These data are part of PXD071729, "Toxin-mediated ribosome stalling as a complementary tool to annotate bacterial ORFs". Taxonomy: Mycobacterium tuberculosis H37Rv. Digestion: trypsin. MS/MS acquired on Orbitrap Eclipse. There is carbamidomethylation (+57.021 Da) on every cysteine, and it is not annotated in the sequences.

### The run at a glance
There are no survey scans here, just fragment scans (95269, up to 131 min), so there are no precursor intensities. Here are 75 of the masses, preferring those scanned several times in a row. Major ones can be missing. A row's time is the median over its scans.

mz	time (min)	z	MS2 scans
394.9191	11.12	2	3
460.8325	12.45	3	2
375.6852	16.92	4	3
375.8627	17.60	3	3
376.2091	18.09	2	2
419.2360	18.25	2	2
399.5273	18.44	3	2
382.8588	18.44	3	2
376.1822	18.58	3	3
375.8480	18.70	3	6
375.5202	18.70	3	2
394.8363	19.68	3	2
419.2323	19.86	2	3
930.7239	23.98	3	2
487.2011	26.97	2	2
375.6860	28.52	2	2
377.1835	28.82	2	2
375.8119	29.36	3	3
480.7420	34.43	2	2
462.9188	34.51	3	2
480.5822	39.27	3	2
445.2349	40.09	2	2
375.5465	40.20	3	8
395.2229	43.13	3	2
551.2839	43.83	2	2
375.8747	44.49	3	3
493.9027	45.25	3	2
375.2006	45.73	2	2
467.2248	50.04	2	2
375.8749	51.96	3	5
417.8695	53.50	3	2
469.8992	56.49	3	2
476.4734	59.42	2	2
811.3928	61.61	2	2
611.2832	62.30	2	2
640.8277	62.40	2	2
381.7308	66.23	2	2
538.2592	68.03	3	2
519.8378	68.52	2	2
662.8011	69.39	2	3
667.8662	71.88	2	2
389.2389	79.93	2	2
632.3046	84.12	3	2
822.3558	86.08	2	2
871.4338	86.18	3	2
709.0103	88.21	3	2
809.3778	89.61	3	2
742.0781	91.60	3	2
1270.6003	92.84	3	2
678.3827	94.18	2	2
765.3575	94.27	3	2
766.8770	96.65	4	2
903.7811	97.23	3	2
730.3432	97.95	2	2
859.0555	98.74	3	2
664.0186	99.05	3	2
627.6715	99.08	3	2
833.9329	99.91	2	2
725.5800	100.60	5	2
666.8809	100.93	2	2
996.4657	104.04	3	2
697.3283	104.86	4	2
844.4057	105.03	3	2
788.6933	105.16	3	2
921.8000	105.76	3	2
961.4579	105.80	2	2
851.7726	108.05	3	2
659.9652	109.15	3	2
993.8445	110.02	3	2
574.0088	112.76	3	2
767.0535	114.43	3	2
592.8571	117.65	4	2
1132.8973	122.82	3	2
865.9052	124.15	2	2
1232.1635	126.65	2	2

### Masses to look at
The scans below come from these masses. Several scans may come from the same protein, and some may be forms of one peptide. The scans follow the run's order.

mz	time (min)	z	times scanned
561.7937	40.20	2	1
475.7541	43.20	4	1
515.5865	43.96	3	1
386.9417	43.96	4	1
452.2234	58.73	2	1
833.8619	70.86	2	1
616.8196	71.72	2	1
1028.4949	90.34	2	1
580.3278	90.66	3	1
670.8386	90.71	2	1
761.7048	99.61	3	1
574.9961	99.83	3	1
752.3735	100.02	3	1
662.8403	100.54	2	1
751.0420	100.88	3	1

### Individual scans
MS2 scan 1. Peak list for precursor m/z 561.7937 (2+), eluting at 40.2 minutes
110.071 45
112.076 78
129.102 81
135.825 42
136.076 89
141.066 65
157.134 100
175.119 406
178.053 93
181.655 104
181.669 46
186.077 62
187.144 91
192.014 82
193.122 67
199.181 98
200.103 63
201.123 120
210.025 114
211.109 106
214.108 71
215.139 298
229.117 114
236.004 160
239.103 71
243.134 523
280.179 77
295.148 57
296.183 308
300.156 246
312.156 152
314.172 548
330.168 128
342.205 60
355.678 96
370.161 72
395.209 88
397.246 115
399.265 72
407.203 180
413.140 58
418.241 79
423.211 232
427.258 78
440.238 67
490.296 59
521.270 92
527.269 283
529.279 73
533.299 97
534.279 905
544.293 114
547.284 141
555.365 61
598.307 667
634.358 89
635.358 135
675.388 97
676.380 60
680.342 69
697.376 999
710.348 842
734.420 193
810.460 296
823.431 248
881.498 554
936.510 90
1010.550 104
Peak labels: 136.076 -> imm Y, 175.119 -> y1, 300.156 -> b3, 355.678 -> y5(2+), 418.241 -> y3, 547.284 -> y4, 710.348 -> y5, 823.431 -> y6, 936.510 -> y7
Ranked matches:
* ADLIYEKDR (prob. 0.99)
Protein: NADH-quinone oxidoreductase subunit I (nuoI, P9WJG9)
Likely co-fragmented peptide: IEAIVASGAHR/2 at m/z 562.31, with 243.134 -> b2, 314.172 -> b3, 427.258 -> b4, 440.238 -> y4, 527.269 -> y5, 598.307 -> y6, 697.376 -> y7, 810.460 -> y8, 881.498 -> y9

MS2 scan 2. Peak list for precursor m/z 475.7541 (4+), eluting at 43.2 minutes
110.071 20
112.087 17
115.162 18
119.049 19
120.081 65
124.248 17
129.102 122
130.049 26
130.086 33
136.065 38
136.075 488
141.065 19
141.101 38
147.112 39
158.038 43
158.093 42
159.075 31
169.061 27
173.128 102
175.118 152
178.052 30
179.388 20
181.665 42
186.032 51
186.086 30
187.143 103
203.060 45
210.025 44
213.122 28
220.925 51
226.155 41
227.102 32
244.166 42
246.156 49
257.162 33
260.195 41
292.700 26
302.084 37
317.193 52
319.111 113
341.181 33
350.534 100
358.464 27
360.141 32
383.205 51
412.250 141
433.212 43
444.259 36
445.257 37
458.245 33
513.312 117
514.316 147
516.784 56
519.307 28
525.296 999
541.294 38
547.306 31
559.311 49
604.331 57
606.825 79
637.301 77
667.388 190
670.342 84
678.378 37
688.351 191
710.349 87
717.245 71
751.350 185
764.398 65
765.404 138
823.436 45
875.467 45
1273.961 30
Peak labels: 112.087 -> imm R-NH3, 136.075 -> imm Y, 158.093 -> y1-NH3, 175.118 -> y1, 213.122 -> b2-NH3, 227.102 -> PE internal, 246.156 -> y2, 257.162 -> y5(2+), 317.193 -> y3, 350.534 -> y10(3+), 360.141 -> TEE internal, 383.205 -> PER internal, 412.250 -> y8(2+), 513.312 -> y5, 516.784 -> y10-NH3(2+), 525.296 -> y10(2+), 541.294 -> b5-H2O, 559.311 -> b5, 606.825 -> y11(2+), 667.388 -> y7, 670.342 -> b6-H2O, 688.351 -> b6
Ranked matches:
* KTVTEEYPERPGPVAAR (prob. 0.99)
Protein: NADH-quinone oxidoreductase subunit I (nuoI, P9WJG9)

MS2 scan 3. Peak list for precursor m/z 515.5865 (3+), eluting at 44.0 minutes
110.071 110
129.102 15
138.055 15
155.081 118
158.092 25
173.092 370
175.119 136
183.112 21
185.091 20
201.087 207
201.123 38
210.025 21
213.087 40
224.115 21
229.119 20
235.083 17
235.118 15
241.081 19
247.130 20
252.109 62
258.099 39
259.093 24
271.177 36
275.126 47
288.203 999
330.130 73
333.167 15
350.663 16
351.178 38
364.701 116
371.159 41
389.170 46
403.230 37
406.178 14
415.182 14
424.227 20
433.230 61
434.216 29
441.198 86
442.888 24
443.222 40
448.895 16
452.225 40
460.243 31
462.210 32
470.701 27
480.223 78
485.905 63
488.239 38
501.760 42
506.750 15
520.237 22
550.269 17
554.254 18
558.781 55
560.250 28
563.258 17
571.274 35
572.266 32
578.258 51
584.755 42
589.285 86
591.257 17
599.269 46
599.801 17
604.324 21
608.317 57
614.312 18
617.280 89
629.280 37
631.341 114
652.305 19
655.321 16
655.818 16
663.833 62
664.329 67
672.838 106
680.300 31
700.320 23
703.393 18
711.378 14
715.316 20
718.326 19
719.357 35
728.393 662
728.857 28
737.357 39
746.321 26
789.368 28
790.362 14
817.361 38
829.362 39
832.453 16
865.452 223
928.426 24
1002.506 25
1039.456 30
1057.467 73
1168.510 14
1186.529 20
Peak labels: 110.071 -> imm H, 158.092 -> y1-NH3, 173.092 -> a2, 175.119 -> y1, 185.091 -> PD-CO internal, 201.087 -> b2, 201.123 -> EV-CO internal, 213.087 -> PD internal, 224.115 -> NH-CO internal, 229.119 -> EV internal, 235.118 -> HP internal, 241.081 -> EE-H2O internal, 247.130 -> HH-CO internal, 252.109 -> NH internal, 259.093 -> EE internal, 271.177 -> y2-NH3, 275.126 -> HH internal, 288.203 -> y2, 330.130 -> b3, 351.178 -> VNH internal, 364.701 -> y6(2+), 389.170 -> NHH internal, 403.230 -> y3, 424.227 -> y7-H2O(2+), 433.230 -> y7(2+), 441.198 -> PDID internal, 448.895 -> y11(3+), 480.223 -> EVNH internal, 488.239 -> VNHH internal, 501.760 -> y8(2+), 550.269 -> y9-NH3(2+), 558.781 -> y9(2+), 599.801 -> y10-NH3(2+), 608.317 -> y10(2+), 614.312 -> y5-NH3, 629.280 -> b11(2+), 631.341 -> y5, 652.305 -> a6, 663.833 -> y11-H2O(2+), 664.329 -> y11-NH3(2+), 672.838 -> y11(2+), 680.300 -> b6, 728.393 -> y6, 737.357 -> y12(2+), 789.368 -> a7, 817.361 -> b7, 865.452 -> y7, 1002.506 -> y8
Ranked matches:
* AEEVNHHPDIDIR (prob. 0.99)
Protein: Putative pterin-4-alpha-carbinolamine dehydratase (Rv1159A, P9WI93)

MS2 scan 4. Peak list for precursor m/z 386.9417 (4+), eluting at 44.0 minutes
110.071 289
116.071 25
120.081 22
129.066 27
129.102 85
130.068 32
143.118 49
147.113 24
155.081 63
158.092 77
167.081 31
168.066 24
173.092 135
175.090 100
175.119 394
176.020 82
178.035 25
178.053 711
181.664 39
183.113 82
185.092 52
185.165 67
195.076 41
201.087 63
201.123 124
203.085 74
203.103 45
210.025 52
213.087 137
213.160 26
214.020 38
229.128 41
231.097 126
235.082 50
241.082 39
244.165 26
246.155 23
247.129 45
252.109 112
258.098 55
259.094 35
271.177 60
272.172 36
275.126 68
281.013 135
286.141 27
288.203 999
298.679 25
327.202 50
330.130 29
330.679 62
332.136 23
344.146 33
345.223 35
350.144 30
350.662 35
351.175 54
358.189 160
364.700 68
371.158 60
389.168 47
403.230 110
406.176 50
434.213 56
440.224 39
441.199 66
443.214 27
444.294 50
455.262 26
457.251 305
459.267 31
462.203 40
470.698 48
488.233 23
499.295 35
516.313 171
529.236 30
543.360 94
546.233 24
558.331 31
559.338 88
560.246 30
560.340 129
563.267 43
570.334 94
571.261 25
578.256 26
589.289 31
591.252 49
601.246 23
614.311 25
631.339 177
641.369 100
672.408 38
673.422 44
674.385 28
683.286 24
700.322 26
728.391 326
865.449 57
Same neutral mass as scan 3, in a different charge state and at about the same time. The peaks in common include that scan's b3, y1, y2, y3, y5, y6, y6(2+) and y7.
Peak labels: 110.071 -> imm H, 158.092 -> y1-NH3, 173.092 -> a2, 175.119 -> y1, 201.087 -> b2, 271.177 -> y2-NH3, 288.203 -> y2, 330.130 -> b3, 332.136 -> b6-NH3(2+), 344.146 -> DID internal, 350.144 -> HPD internal, 351.175 -> VNH internal, 364.700 -> y6(2+), 389.168 -> NHH internal, 403.230 -> y3, 441.199 -> PDID internal, 488.233 -> VNHH internal, 516.313 -> y4, 614.311 -> y5-NH3, 631.339 -> y5, 728.391 -> y6, 865.449 -> y7
Ranked matches:
* AEEVNHHPDIDIR (prob. 0.99)
Protein: Putative pterin-4-alpha-carbinolamine dehydratase (Rv1159A, P9WI93)

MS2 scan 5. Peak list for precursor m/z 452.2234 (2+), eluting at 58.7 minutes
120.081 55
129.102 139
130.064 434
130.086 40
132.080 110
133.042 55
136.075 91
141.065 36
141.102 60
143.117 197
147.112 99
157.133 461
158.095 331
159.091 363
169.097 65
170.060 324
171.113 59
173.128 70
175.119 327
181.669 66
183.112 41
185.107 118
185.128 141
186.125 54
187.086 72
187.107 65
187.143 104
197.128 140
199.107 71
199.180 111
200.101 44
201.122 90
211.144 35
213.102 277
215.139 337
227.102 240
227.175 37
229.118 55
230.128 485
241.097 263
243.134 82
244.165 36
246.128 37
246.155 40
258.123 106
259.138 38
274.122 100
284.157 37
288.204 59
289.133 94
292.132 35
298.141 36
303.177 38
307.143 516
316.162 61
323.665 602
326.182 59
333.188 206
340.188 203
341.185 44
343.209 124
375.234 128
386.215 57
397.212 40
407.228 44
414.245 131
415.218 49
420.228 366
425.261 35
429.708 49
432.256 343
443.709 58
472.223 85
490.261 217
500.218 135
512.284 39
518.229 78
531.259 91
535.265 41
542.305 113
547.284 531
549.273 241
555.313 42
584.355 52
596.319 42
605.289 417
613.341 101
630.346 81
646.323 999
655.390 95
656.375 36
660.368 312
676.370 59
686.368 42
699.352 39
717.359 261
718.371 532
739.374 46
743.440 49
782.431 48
Peak labels: 129.102 -> y1-H2O, 130.086 -> y1-NH3, 133.042 -> imm C(cam), 147.112 -> y1, 159.091 -> imm W, 230.128 -> a2, 258.123 -> b2, 289.133 -> y2-H2O, 298.141 -> APE internal, 307.143 -> y2, 323.665 -> y5(2+), 340.188 -> PEL internal, 420.228 -> y3, 443.709 -> p-NH3(2+), 500.218 -> PELC internal, 531.259 -> y4-H2O, 549.273 -> y4, 646.323 -> y5, 699.352 -> y6-H2O, 717.359 -> y6
Ranked matches:
* WAPELCK (prob. 0.99)
Protein: Protein Rv1367c (Rv1367c, P9WLZ3)
Likely co-fragmented peptide: SKLTEALAQAPAR/3 at m/z 452.59, with 175.119 -> y1, 246.155 -> y2, 343.209 -> y3, 414.245 -> y4, 542.305 -> y5, 613.341 -> y6, 630.346 -> b6

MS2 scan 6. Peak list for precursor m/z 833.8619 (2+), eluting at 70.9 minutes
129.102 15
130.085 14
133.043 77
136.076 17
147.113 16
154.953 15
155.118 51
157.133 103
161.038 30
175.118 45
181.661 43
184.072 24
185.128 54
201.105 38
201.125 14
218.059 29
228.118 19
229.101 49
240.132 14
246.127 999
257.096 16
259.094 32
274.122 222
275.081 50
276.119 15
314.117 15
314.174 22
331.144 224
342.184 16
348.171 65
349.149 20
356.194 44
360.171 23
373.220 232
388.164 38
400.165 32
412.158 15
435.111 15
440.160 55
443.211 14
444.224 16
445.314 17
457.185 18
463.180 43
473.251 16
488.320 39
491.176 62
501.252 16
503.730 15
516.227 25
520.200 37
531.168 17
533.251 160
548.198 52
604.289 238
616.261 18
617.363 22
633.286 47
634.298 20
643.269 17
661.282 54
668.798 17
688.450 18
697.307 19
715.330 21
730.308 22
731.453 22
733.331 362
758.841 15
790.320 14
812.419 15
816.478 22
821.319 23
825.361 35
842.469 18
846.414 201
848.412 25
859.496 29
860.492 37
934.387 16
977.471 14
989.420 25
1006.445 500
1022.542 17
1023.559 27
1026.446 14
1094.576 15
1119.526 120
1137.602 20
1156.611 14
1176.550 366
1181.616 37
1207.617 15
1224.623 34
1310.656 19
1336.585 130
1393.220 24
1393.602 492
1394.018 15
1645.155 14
Peak labels: 133.043 -> a1, 175.118 -> y1, 218.059 -> GC internal, 246.127 -> a2, 274.122 -> b2, 275.081 -> GCG internal, 314.174 -> IEA internal, 331.144 -> b3, 356.194 -> y3-NH3, 373.220 -> y3, 388.164 -> IGCG internal, 463.180 -> a4, 491.176 -> b4, 503.730 -> y8(2+), 516.227 -> y4-NH3, 520.200 -> a5, 533.251 -> y4, 548.198 -> b5, 604.289 -> y5, 633.286 -> a6, 643.269 -> b6-H2O, 661.282 -> b6, 668.798 -> y11(2+), 697.307 -> y12(2+), 733.331 -> y6, 821.319 -> b7, 825.361 -> p-NH3(2+), 846.414 -> y7, 934.387 -> b8, 989.420 -> y8-NH3, 1006.445 -> y8, 1119.526 -> y9, 1176.550 -> y10, 1336.585 -> y11, 1393.602 -> y12
Ranked matches:
* CIGCGLCIEACPTR (prob. 0.99)
Protein: NADH-quinone oxidoreductase subunit I (nuoI, P9WJG9)

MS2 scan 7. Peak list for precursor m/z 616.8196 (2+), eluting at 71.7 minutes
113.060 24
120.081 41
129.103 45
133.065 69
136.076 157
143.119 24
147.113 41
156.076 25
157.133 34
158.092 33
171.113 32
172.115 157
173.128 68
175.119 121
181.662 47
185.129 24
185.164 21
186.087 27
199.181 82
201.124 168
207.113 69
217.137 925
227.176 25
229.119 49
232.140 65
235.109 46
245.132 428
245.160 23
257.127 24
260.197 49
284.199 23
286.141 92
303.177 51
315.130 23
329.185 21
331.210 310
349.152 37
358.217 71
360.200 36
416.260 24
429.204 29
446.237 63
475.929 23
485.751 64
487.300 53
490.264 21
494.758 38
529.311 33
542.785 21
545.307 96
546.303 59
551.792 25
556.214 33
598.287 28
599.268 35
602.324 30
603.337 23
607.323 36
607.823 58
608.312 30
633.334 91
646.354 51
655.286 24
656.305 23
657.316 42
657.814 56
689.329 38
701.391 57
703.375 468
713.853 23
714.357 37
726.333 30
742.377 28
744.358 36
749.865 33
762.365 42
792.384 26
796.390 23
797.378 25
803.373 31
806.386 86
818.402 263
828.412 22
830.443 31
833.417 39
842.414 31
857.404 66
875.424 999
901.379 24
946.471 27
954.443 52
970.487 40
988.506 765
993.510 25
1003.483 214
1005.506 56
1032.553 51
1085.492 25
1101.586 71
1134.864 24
Peak labels: 143.119 -> LG-CO internal, 158.092 -> y1-NH3, 171.113 -> LG internal, 173.128 -> TV-CO internal, 175.119 -> y1, 199.181 -> LL-CO internal, 201.124 -> TV internal, 217.137 -> a2, 227.176 -> LL internal, 245.132 -> b2, 284.199 -> LLG internal, 286.141 -> LGD internal, 331.210 -> y3, 358.217 -> b3, 446.237 -> y4, 485.751 -> y10-H2O(2+), 494.758 -> y10(2+), 542.785 -> y11-NH3(2+), 545.307 -> y5, 608.312 -> p-NH3(2+), 646.354 -> y6, 703.375 -> y7, 818.402 -> y8, 875.424 -> y9, 988.506 -> y10, 1101.586 -> y11
Ranked matches:
* MLLGDGTVDGVR (prob. 0.99)
Protein: Protein Rv1367c (Rv1367c, P9WLZ3)

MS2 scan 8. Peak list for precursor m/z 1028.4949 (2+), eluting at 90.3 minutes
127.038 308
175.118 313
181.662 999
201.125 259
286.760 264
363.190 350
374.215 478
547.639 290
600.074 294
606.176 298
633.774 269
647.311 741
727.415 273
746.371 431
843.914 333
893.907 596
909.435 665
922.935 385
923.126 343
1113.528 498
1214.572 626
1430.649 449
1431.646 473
Peak labels: 175.118 -> y1, 374.215 -> y3, 647.311 -> y6, 746.371 -> y7, 893.907 -> y17(2+), 909.435 -> y8, 1113.528 -> y10, 1214.572 -> y11, 1430.649 -> y13, 1431.646 -> y13 iso1
Ranked matches:
* VLGPAGMTDTGFYVSADAQR (prob. 0.90)
Protein: Protein Rv1367c (Rv1367c, P9WLZ3)

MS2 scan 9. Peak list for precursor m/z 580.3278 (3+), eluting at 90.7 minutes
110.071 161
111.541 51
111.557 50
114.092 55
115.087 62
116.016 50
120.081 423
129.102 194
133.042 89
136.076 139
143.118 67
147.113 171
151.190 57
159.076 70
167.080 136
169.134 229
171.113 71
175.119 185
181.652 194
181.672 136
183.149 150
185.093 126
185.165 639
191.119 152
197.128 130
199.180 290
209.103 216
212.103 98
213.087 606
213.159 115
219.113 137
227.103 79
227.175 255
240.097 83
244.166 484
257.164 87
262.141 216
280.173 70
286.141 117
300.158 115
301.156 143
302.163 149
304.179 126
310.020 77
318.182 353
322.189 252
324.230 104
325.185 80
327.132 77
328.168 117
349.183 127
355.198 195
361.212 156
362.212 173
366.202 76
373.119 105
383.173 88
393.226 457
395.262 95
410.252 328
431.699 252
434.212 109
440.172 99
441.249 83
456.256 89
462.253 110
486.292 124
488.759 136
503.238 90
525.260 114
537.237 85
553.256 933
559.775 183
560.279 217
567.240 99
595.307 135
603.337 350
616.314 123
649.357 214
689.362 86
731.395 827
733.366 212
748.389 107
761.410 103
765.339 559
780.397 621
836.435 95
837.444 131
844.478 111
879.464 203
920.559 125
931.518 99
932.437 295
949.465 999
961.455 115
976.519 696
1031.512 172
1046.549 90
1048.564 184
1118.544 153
Peak labels: 110.071 -> imm H, 175.119 -> y1, 199.180 -> a2, 227.175 -> b2, 395.262 -> b4, 559.775 -> y10(2+), 560.279 -> y10(2+) iso1, 603.337 -> y5, 616.314 -> y11(2+), 748.389 -> y14-NH3(2+), 1118.544 -> y10
Ranked matches:
* LLAPLLPEM[+15.9949]AAPPHPR (prob. 0.90)
Protein: NADH-quinone oxidoreductase subunit I (nuoI, P9WJG9)
Likely co-fragmented peptide: HAIACPDPVMYLEPK/3 at m/z 580.95, with 147.113 -> y1, 209.103 -> b2, 244.166 -> y2, 322.189 -> b3, 393.226 -> b4, 486.292 -> y4, 553.256 -> b5, 649.357 -> y5, 765.339 -> b7, 780.397 -> y6, 879.464 -> y7, 961.455 -> b9, 976.519 -> y8

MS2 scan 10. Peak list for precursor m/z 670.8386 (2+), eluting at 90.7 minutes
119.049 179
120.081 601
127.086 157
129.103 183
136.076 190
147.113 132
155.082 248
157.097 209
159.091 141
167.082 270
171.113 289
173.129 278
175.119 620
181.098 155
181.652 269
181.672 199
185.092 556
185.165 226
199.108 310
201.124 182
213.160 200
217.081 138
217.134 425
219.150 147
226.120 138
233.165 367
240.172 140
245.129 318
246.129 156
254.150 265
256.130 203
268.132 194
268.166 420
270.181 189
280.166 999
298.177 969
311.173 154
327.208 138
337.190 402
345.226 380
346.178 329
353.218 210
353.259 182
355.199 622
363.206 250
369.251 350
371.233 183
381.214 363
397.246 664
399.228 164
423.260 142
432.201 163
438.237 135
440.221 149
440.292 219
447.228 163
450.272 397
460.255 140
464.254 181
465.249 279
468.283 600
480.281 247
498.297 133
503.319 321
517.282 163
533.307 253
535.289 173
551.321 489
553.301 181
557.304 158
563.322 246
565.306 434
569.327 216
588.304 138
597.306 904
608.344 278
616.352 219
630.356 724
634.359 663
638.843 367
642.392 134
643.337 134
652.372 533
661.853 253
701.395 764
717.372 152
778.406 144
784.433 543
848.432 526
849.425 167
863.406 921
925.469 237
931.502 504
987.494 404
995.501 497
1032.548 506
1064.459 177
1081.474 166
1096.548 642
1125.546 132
Peak labels: 120.081 -> imm F, 175.119 -> y1, 217.134 -> a2, 245.129 -> b2, 345.226 -> y3, 346.178 -> b3, 399.228 -> IDAV internal, 460.255 -> y4, 565.306 -> y11-CH4SO(2+), 588.304 -> y11-H2O(2+), 597.306 -> y11(2+), 630.356 -> y6, 638.843 -> p-CH4SO(2+), 701.395 -> y7, 784.433 -> y8-CH4SO, 848.432 -> y8, 863.406 -> b8-H2O, 931.502 -> y9-CH4SO, 995.501 -> y9, 1032.548 -> y10-CH4SO, 1096.548 -> y10
Ranked matches:
* FPTFM[+15.9949]AGIDAVR (prob. 0.99)
Protein: Putative pterin-4-alpha-carbinolamine dehydratase (Rv1159A, P9WI93)

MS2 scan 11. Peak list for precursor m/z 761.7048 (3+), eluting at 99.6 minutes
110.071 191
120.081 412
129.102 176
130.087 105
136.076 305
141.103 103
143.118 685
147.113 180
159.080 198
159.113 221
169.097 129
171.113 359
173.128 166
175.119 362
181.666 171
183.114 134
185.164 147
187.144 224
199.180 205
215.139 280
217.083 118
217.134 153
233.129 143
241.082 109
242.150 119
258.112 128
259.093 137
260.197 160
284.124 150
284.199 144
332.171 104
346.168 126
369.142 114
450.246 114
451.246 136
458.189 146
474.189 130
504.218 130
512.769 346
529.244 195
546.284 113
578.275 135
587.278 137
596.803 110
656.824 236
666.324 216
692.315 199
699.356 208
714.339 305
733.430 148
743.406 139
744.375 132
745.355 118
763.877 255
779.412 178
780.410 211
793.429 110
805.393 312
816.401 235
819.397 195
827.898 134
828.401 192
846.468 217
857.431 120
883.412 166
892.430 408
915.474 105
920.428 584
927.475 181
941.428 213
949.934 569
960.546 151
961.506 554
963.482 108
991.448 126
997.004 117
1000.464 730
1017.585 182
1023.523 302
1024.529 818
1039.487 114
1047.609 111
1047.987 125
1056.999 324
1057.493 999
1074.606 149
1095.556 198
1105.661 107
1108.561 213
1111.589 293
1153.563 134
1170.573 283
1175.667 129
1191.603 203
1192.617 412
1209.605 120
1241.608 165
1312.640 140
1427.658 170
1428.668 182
Peak labels: 110.071 -> imm H, 143.118 -> a2, 171.113 -> b2, 175.119 -> y1, 187.144 -> LT-CO internal, 215.139 -> LT internal, 217.083 -> TD internal, 284.199 -> b3, 504.218 -> y3-NH3, 529.244 -> y8(2+), 578.275 -> y4, 656.824 -> y11(2+), 692.315 -> y5, 714.339 -> y12(2+), 763.877 -> y13(2+), 805.393 -> y6, 819.397 -> y14-NH3(2+), 827.898 -> y14(2+), 828.401 -> y14(2+) iso1, 883.412 -> y15-H2O(2+), 892.430 -> y15(2+), 920.428 -> y7, 941.428 -> y16-NH3(2+), 949.934 -> y16(2+), 991.448 -> y17-H2O(2+), 1000.464 -> y17(2+), 1039.487 -> y8-H2O, 1047.987 -> y18-H2O(2+), 1056.999 -> y18(2+), 1057.493 -> y8, 1170.573 -> y9, 1209.605 -> b12-NH3, 1241.608 -> y10, 1312.640 -> y11, 1427.658 -> y12, 1428.668 -> y12 iso1
Ranked matches:
* AVLTDEQVDAALHDLNGW[+31.9898]QR (prob. 0.85)
* none of these (prob. 0.15)
Protein: Putative pterin-4-alpha-carbinolamine dehydratase (Rv1159A, P9WI93)

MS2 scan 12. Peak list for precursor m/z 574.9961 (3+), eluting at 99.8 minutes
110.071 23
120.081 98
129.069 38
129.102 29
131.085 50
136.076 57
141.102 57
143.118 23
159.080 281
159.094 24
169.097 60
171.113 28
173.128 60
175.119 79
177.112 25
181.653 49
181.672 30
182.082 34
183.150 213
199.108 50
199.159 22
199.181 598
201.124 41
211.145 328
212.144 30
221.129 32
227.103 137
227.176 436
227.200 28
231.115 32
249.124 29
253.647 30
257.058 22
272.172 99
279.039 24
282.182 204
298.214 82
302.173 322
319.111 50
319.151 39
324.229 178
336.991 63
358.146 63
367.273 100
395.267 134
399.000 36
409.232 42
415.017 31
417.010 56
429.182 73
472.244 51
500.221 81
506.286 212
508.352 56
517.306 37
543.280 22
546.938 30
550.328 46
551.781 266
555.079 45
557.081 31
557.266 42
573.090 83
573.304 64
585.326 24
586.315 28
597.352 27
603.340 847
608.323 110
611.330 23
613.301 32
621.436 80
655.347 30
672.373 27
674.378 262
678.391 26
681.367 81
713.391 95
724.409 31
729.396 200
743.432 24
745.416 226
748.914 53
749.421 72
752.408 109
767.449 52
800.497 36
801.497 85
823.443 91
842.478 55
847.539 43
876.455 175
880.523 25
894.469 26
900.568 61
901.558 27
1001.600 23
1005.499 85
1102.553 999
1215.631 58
Against scan 9, the neutral mass is about 16.00 Da lighter. Shared peaks include scan 9's b2, b4, y1 and y5. Moved by the same mass, divided by the ion's charge: scan 9's y10 to 1102.553, y10(2+) to 551.781, y11(2+) to 608.323.
Peak labels: 110.071 -> imm H, 141.102 -> AP-CO internal, 169.097 -> AP internal, 175.119 -> y1, 183.150 -> PL-CO internal, 199.108 -> PE-CO internal, 199.181 -> a2, 211.145 -> PL internal, 227.103 -> PE internal, 227.176 -> b2, 253.647 -> y4(2+), 272.172 -> y2, 282.182 -> LAP internal, 298.214 -> b3, 302.173 -> y5(2+), 324.229 -> PLL internal, 358.146 -> PEM internal, 367.273 -> a4, 395.267 -> b4, 409.232 -> y3, 429.182 -> PEMA internal, 500.221 -> PEMAA internal, 506.286 -> y4, 508.352 -> b5, 550.328 -> PLLPE internal, 551.781 -> y10(2+), 586.315 -> y5-NH3, 603.340 -> y5, 608.323 -> y11(2+), 621.436 -> b6, 674.378 -> y6, 681.367 -> PLLPEM internal, 713.391 -> y13(2+), 745.416 -> y7, 748.914 -> y14(2+), 749.421 -> y14(2+) iso1, 847.539 -> b8, 876.455 -> y8, 1005.499 -> y9, 1102.553 -> y10, 1215.631 -> y11
Ranked matches:
* LLAPLLPEMAAPPHPR (prob. 0.99)
Protein: NADH-quinone oxidoreductase subunit I (nuoI, P9WJG9)

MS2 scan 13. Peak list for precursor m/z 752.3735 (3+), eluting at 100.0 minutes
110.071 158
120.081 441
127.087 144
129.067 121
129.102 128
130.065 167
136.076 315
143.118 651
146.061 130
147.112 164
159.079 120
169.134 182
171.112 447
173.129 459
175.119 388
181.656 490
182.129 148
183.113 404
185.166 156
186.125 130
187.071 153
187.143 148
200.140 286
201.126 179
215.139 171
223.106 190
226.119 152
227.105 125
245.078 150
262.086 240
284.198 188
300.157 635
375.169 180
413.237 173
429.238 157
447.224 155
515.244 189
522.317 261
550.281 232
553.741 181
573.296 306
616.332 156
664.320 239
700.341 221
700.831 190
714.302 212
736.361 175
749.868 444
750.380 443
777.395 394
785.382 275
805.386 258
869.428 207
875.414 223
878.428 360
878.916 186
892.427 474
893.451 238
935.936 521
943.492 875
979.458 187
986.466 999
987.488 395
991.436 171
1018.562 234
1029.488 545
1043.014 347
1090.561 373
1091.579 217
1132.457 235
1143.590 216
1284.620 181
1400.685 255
Against scan 11, this peptide measures about 27.99 Da lighter. Recurring here: scan 11's b2, b3 and y1. Shifted by that mass: that scan's y4 to 550.281, y5 to 664.320, y6 to 777.395, y7 to 892.427, y8 to 1029.488.
Peak labels: 110.071 -> imm H, 143.118 -> a2, 171.112 -> b2, 175.119 -> y1, 284.198 -> b3, 429.238 -> VLTD internal, 515.244 -> y8(2+), 550.281 -> y4, 664.320 -> y5, 700.341 -> y12(2+), 749.868 -> y13(2+), 777.395 -> y6, 805.386 -> y14-NH3(2+), 869.428 -> y15-H2O(2+), 875.414 -> y7-NH3, 878.428 -> y15(2+), 892.427 -> y7, 935.936 -> y16(2+), 986.466 -> y17(2+), 1029.488 -> y8, 1043.014 -> y18(2+), 1284.620 -> y11
Ranked matches:
* AVLTDEQVDAALHDLNGW[+3.9949]QR (prob. 0.85)
* none of these (prob. 0.15)
Protein: Putative pterin-4-alpha-carbinolamine dehydratase (Rv1159A, P9WI93)

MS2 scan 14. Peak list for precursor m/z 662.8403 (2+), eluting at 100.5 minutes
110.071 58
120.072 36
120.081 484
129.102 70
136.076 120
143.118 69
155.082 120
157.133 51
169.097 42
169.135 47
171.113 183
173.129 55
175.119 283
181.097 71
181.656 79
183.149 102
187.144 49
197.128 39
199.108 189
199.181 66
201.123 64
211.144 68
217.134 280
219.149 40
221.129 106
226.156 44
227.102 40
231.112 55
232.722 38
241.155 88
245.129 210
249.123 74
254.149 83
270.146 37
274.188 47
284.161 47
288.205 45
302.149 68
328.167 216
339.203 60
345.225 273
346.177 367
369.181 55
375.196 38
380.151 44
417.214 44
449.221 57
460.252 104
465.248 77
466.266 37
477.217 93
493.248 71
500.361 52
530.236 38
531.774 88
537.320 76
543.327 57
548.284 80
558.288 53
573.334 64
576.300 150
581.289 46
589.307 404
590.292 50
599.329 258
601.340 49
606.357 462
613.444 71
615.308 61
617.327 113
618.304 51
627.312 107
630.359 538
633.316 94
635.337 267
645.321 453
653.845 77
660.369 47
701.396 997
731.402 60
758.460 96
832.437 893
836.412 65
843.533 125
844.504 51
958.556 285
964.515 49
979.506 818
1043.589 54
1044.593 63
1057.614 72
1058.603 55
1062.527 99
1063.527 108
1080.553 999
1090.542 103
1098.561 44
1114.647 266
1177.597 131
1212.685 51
Compared with scan 10, this peptide measures about 16.00 Da lighter. Shared peaks include scan 10's b2, b3, y1, y3, y4, y6 and y7. Shifted by that mass, divided by the ion's charge: that scan's y8 to 832.437, y9 to 979.506, y10 to 1080.553, y11(2+) to 589.307.
Peak labels: 120.081 -> imm F, 143.118 -> GI-CO internal, 171.113 -> GI internal, 175.119 -> y1, 181.097 -> PT-H2O internal, 199.108 -> PT internal, 217.134 -> a2, 221.129 -> TF-CO internal, 231.112 -> TF-H2O internal, 245.129 -> b2, 249.123 -> TF internal, 274.188 -> y2, 328.167 -> b3-H2O, 345.225 -> y3, 346.177 -> b3, 460.252 -> y4, 465.248 -> a4, 477.217 -> PTFM internal, 493.248 -> b4, 531.774 -> y10-H2O(2+), 573.334 -> y5, 589.307 -> y11(2+), 630.359 -> y6, 701.396 -> y7, 832.437 -> y8, 979.506 -> y9, 1063.527 -> y10-NH3, 1080.553 -> y10, 1177.597 -> y11
Ranked matches:
* FPTFMAGIDAVR (prob. 0.99)
Protein: Putative pterin-4-alpha-carbinolamine dehydratase (Rv1159A, P9WI93)
Likely co-fragmented peptide: LPGVDTELVILR/2 at m/z 662.90, with 211.144 -> b2, 288.205 -> y2, 613.444 -> y5, 843.533 -> y7, 958.556 -> y8, 1114.647 -> y10

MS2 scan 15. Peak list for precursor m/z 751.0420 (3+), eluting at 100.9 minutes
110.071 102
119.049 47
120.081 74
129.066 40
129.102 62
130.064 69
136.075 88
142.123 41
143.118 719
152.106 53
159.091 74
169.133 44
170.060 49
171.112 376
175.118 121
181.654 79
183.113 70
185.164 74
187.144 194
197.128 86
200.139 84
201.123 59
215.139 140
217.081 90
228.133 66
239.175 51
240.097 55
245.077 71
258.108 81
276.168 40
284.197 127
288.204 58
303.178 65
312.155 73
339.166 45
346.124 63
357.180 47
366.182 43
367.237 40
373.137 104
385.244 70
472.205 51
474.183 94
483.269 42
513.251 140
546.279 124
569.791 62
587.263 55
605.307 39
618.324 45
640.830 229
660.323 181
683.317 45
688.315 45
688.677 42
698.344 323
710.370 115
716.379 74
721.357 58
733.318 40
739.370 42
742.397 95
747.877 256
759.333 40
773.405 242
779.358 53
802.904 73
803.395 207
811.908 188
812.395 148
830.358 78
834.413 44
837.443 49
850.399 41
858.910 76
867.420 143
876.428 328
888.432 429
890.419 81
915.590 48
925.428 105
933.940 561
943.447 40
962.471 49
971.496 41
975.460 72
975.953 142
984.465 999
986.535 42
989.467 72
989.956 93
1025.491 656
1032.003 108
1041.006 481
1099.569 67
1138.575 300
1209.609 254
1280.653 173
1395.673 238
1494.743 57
Against scan 13, the neutral mass is about 3.99 Da lighter. Shared peaks include that scan's b2, b3 and y1. Shifted by that mass: scan 13's y4 to 546.279, y5 to 660.323, y6 to 773.405, y7 to 888.432, y8 to 1025.491.
Peak labels: 110.071 -> imm H, 143.118 -> a2, 159.091 -> imm W, 171.112 -> b2, 175.118 -> y1, 187.144 -> LT-CO internal, 197.128 -> LT-H2O internal, 200.139 -> QV-CO internal, 215.139 -> LT internal, 228.133 -> QV internal, 240.097 -> EQ-H2O internal, 245.077 -> DE internal, 258.108 -> EQ internal, 284.197 -> b3, 303.178 -> y2, 339.166 -> EQV-H2O internal, 357.180 -> EQV internal, 367.237 -> b4-H2O, 373.137 -> DEQ internal, 385.244 -> b4, 472.205 -> DEQV internal, 513.251 -> y8(2+), 546.279 -> y4, 569.791 -> y9(2+), 605.307 -> y10(2+), 640.830 -> y11(2+), 660.323 -> y5, 698.344 -> y12(2+), 747.877 -> y13(2+), 773.405 -> y6, 802.904 -> y14-H2O(2+), 803.395 -> y14-NH3(2+), 811.908 -> y14(2+), 867.420 -> y15-H2O(2+), 876.428 -> y15(2+), 888.432 -> y7, 925.428 -> y16-NH3(2+), 933.940 -> y16(2+), 975.460 -> y17-H2O(2+), 975.953 -> y17-NH3(2+), 984.465 -> y17(2+), 1025.491 -> y8, 1032.003 -> y18-H2O(2+), 1041.006 -> y18(2+), 1138.575 -> y9, 1209.609 -> y10, 1280.653 -> y11, 1395.673 -> y12, 1494.743 -> y13
Ranked matches:
* AVLTDEQVDAALHDLNGWQR (prob. 0.99)
Protein: Putative pterin-4-alpha-carbinolamine dehydratase (Rv1159A, P9WI93)
Likely co-fragmented peptide: SEEQLTALTVGILK/2 at m/z 751.43, with 217.081 -> b2, 346.124 -> b3, 474.183 -> b4, 587.263 -> b5, 688.315 -> b6, 915.590 -> y9

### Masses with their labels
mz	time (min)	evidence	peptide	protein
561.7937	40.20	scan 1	ADLIYEKDR	nuoI
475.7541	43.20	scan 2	KTVTEEYPERPGPVAAR	nuoI
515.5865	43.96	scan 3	AEEVNHHPDIDIR	Rv1159A
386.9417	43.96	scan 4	AEEVNHHPDIDIR	Rv1159A
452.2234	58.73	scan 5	WAPELCK	Rv1367c
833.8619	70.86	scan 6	CIGCGLCIEACPTR	nuoI
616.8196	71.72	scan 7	MLLGDGTVDGVR	Rv1367c
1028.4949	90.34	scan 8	VLGPAGMTDTGFYVSADAQR	Rv1367c
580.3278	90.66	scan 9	LLAPLLPEM[+15.9949]AAPPHPR	nuoI
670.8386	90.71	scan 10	FPTFM[+15.9949]AGIDAVR	Rv1159A
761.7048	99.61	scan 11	AVLTDEQVDAALHDLNGW[+31.9898]QR	Rv1159A
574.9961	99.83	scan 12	LLAPLLPEMAAPPHPR	nuoI
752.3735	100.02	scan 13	AVLTDEQVDAALHDLNGW[+3.9949]QR	Rv1159A
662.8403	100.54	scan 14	FPTFMAGIDAVR	Rv1159A
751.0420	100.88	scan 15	AVLTDEQVDAALHDLNGWQR	Rv1159A

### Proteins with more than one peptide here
- Scans 1, 2, 6, 9 and 12: 4 peptides of NADH-quinone oxidoreductase subunit I (nuoI, P9WJG9). These scans cover residues 48-64, 126-139 and 155-179 of its 211 residues.
- Scans 3, 4, 10, 11, 13, 14 and 15: 3 peptides of Putative pterin-4-alpha-carbinolamine dehydratase (Rv1159A, P9WI93). These scans cover residues 2-21, 32-43 and 49-61 of its 94 residues.
- Scans 5, 7 and 8: 3 peptides of Protein Rv1367c (Rv1367c, P9WLZ3). These scans cover residues 87-93, 198-217 and 266-277 of its 401 residues.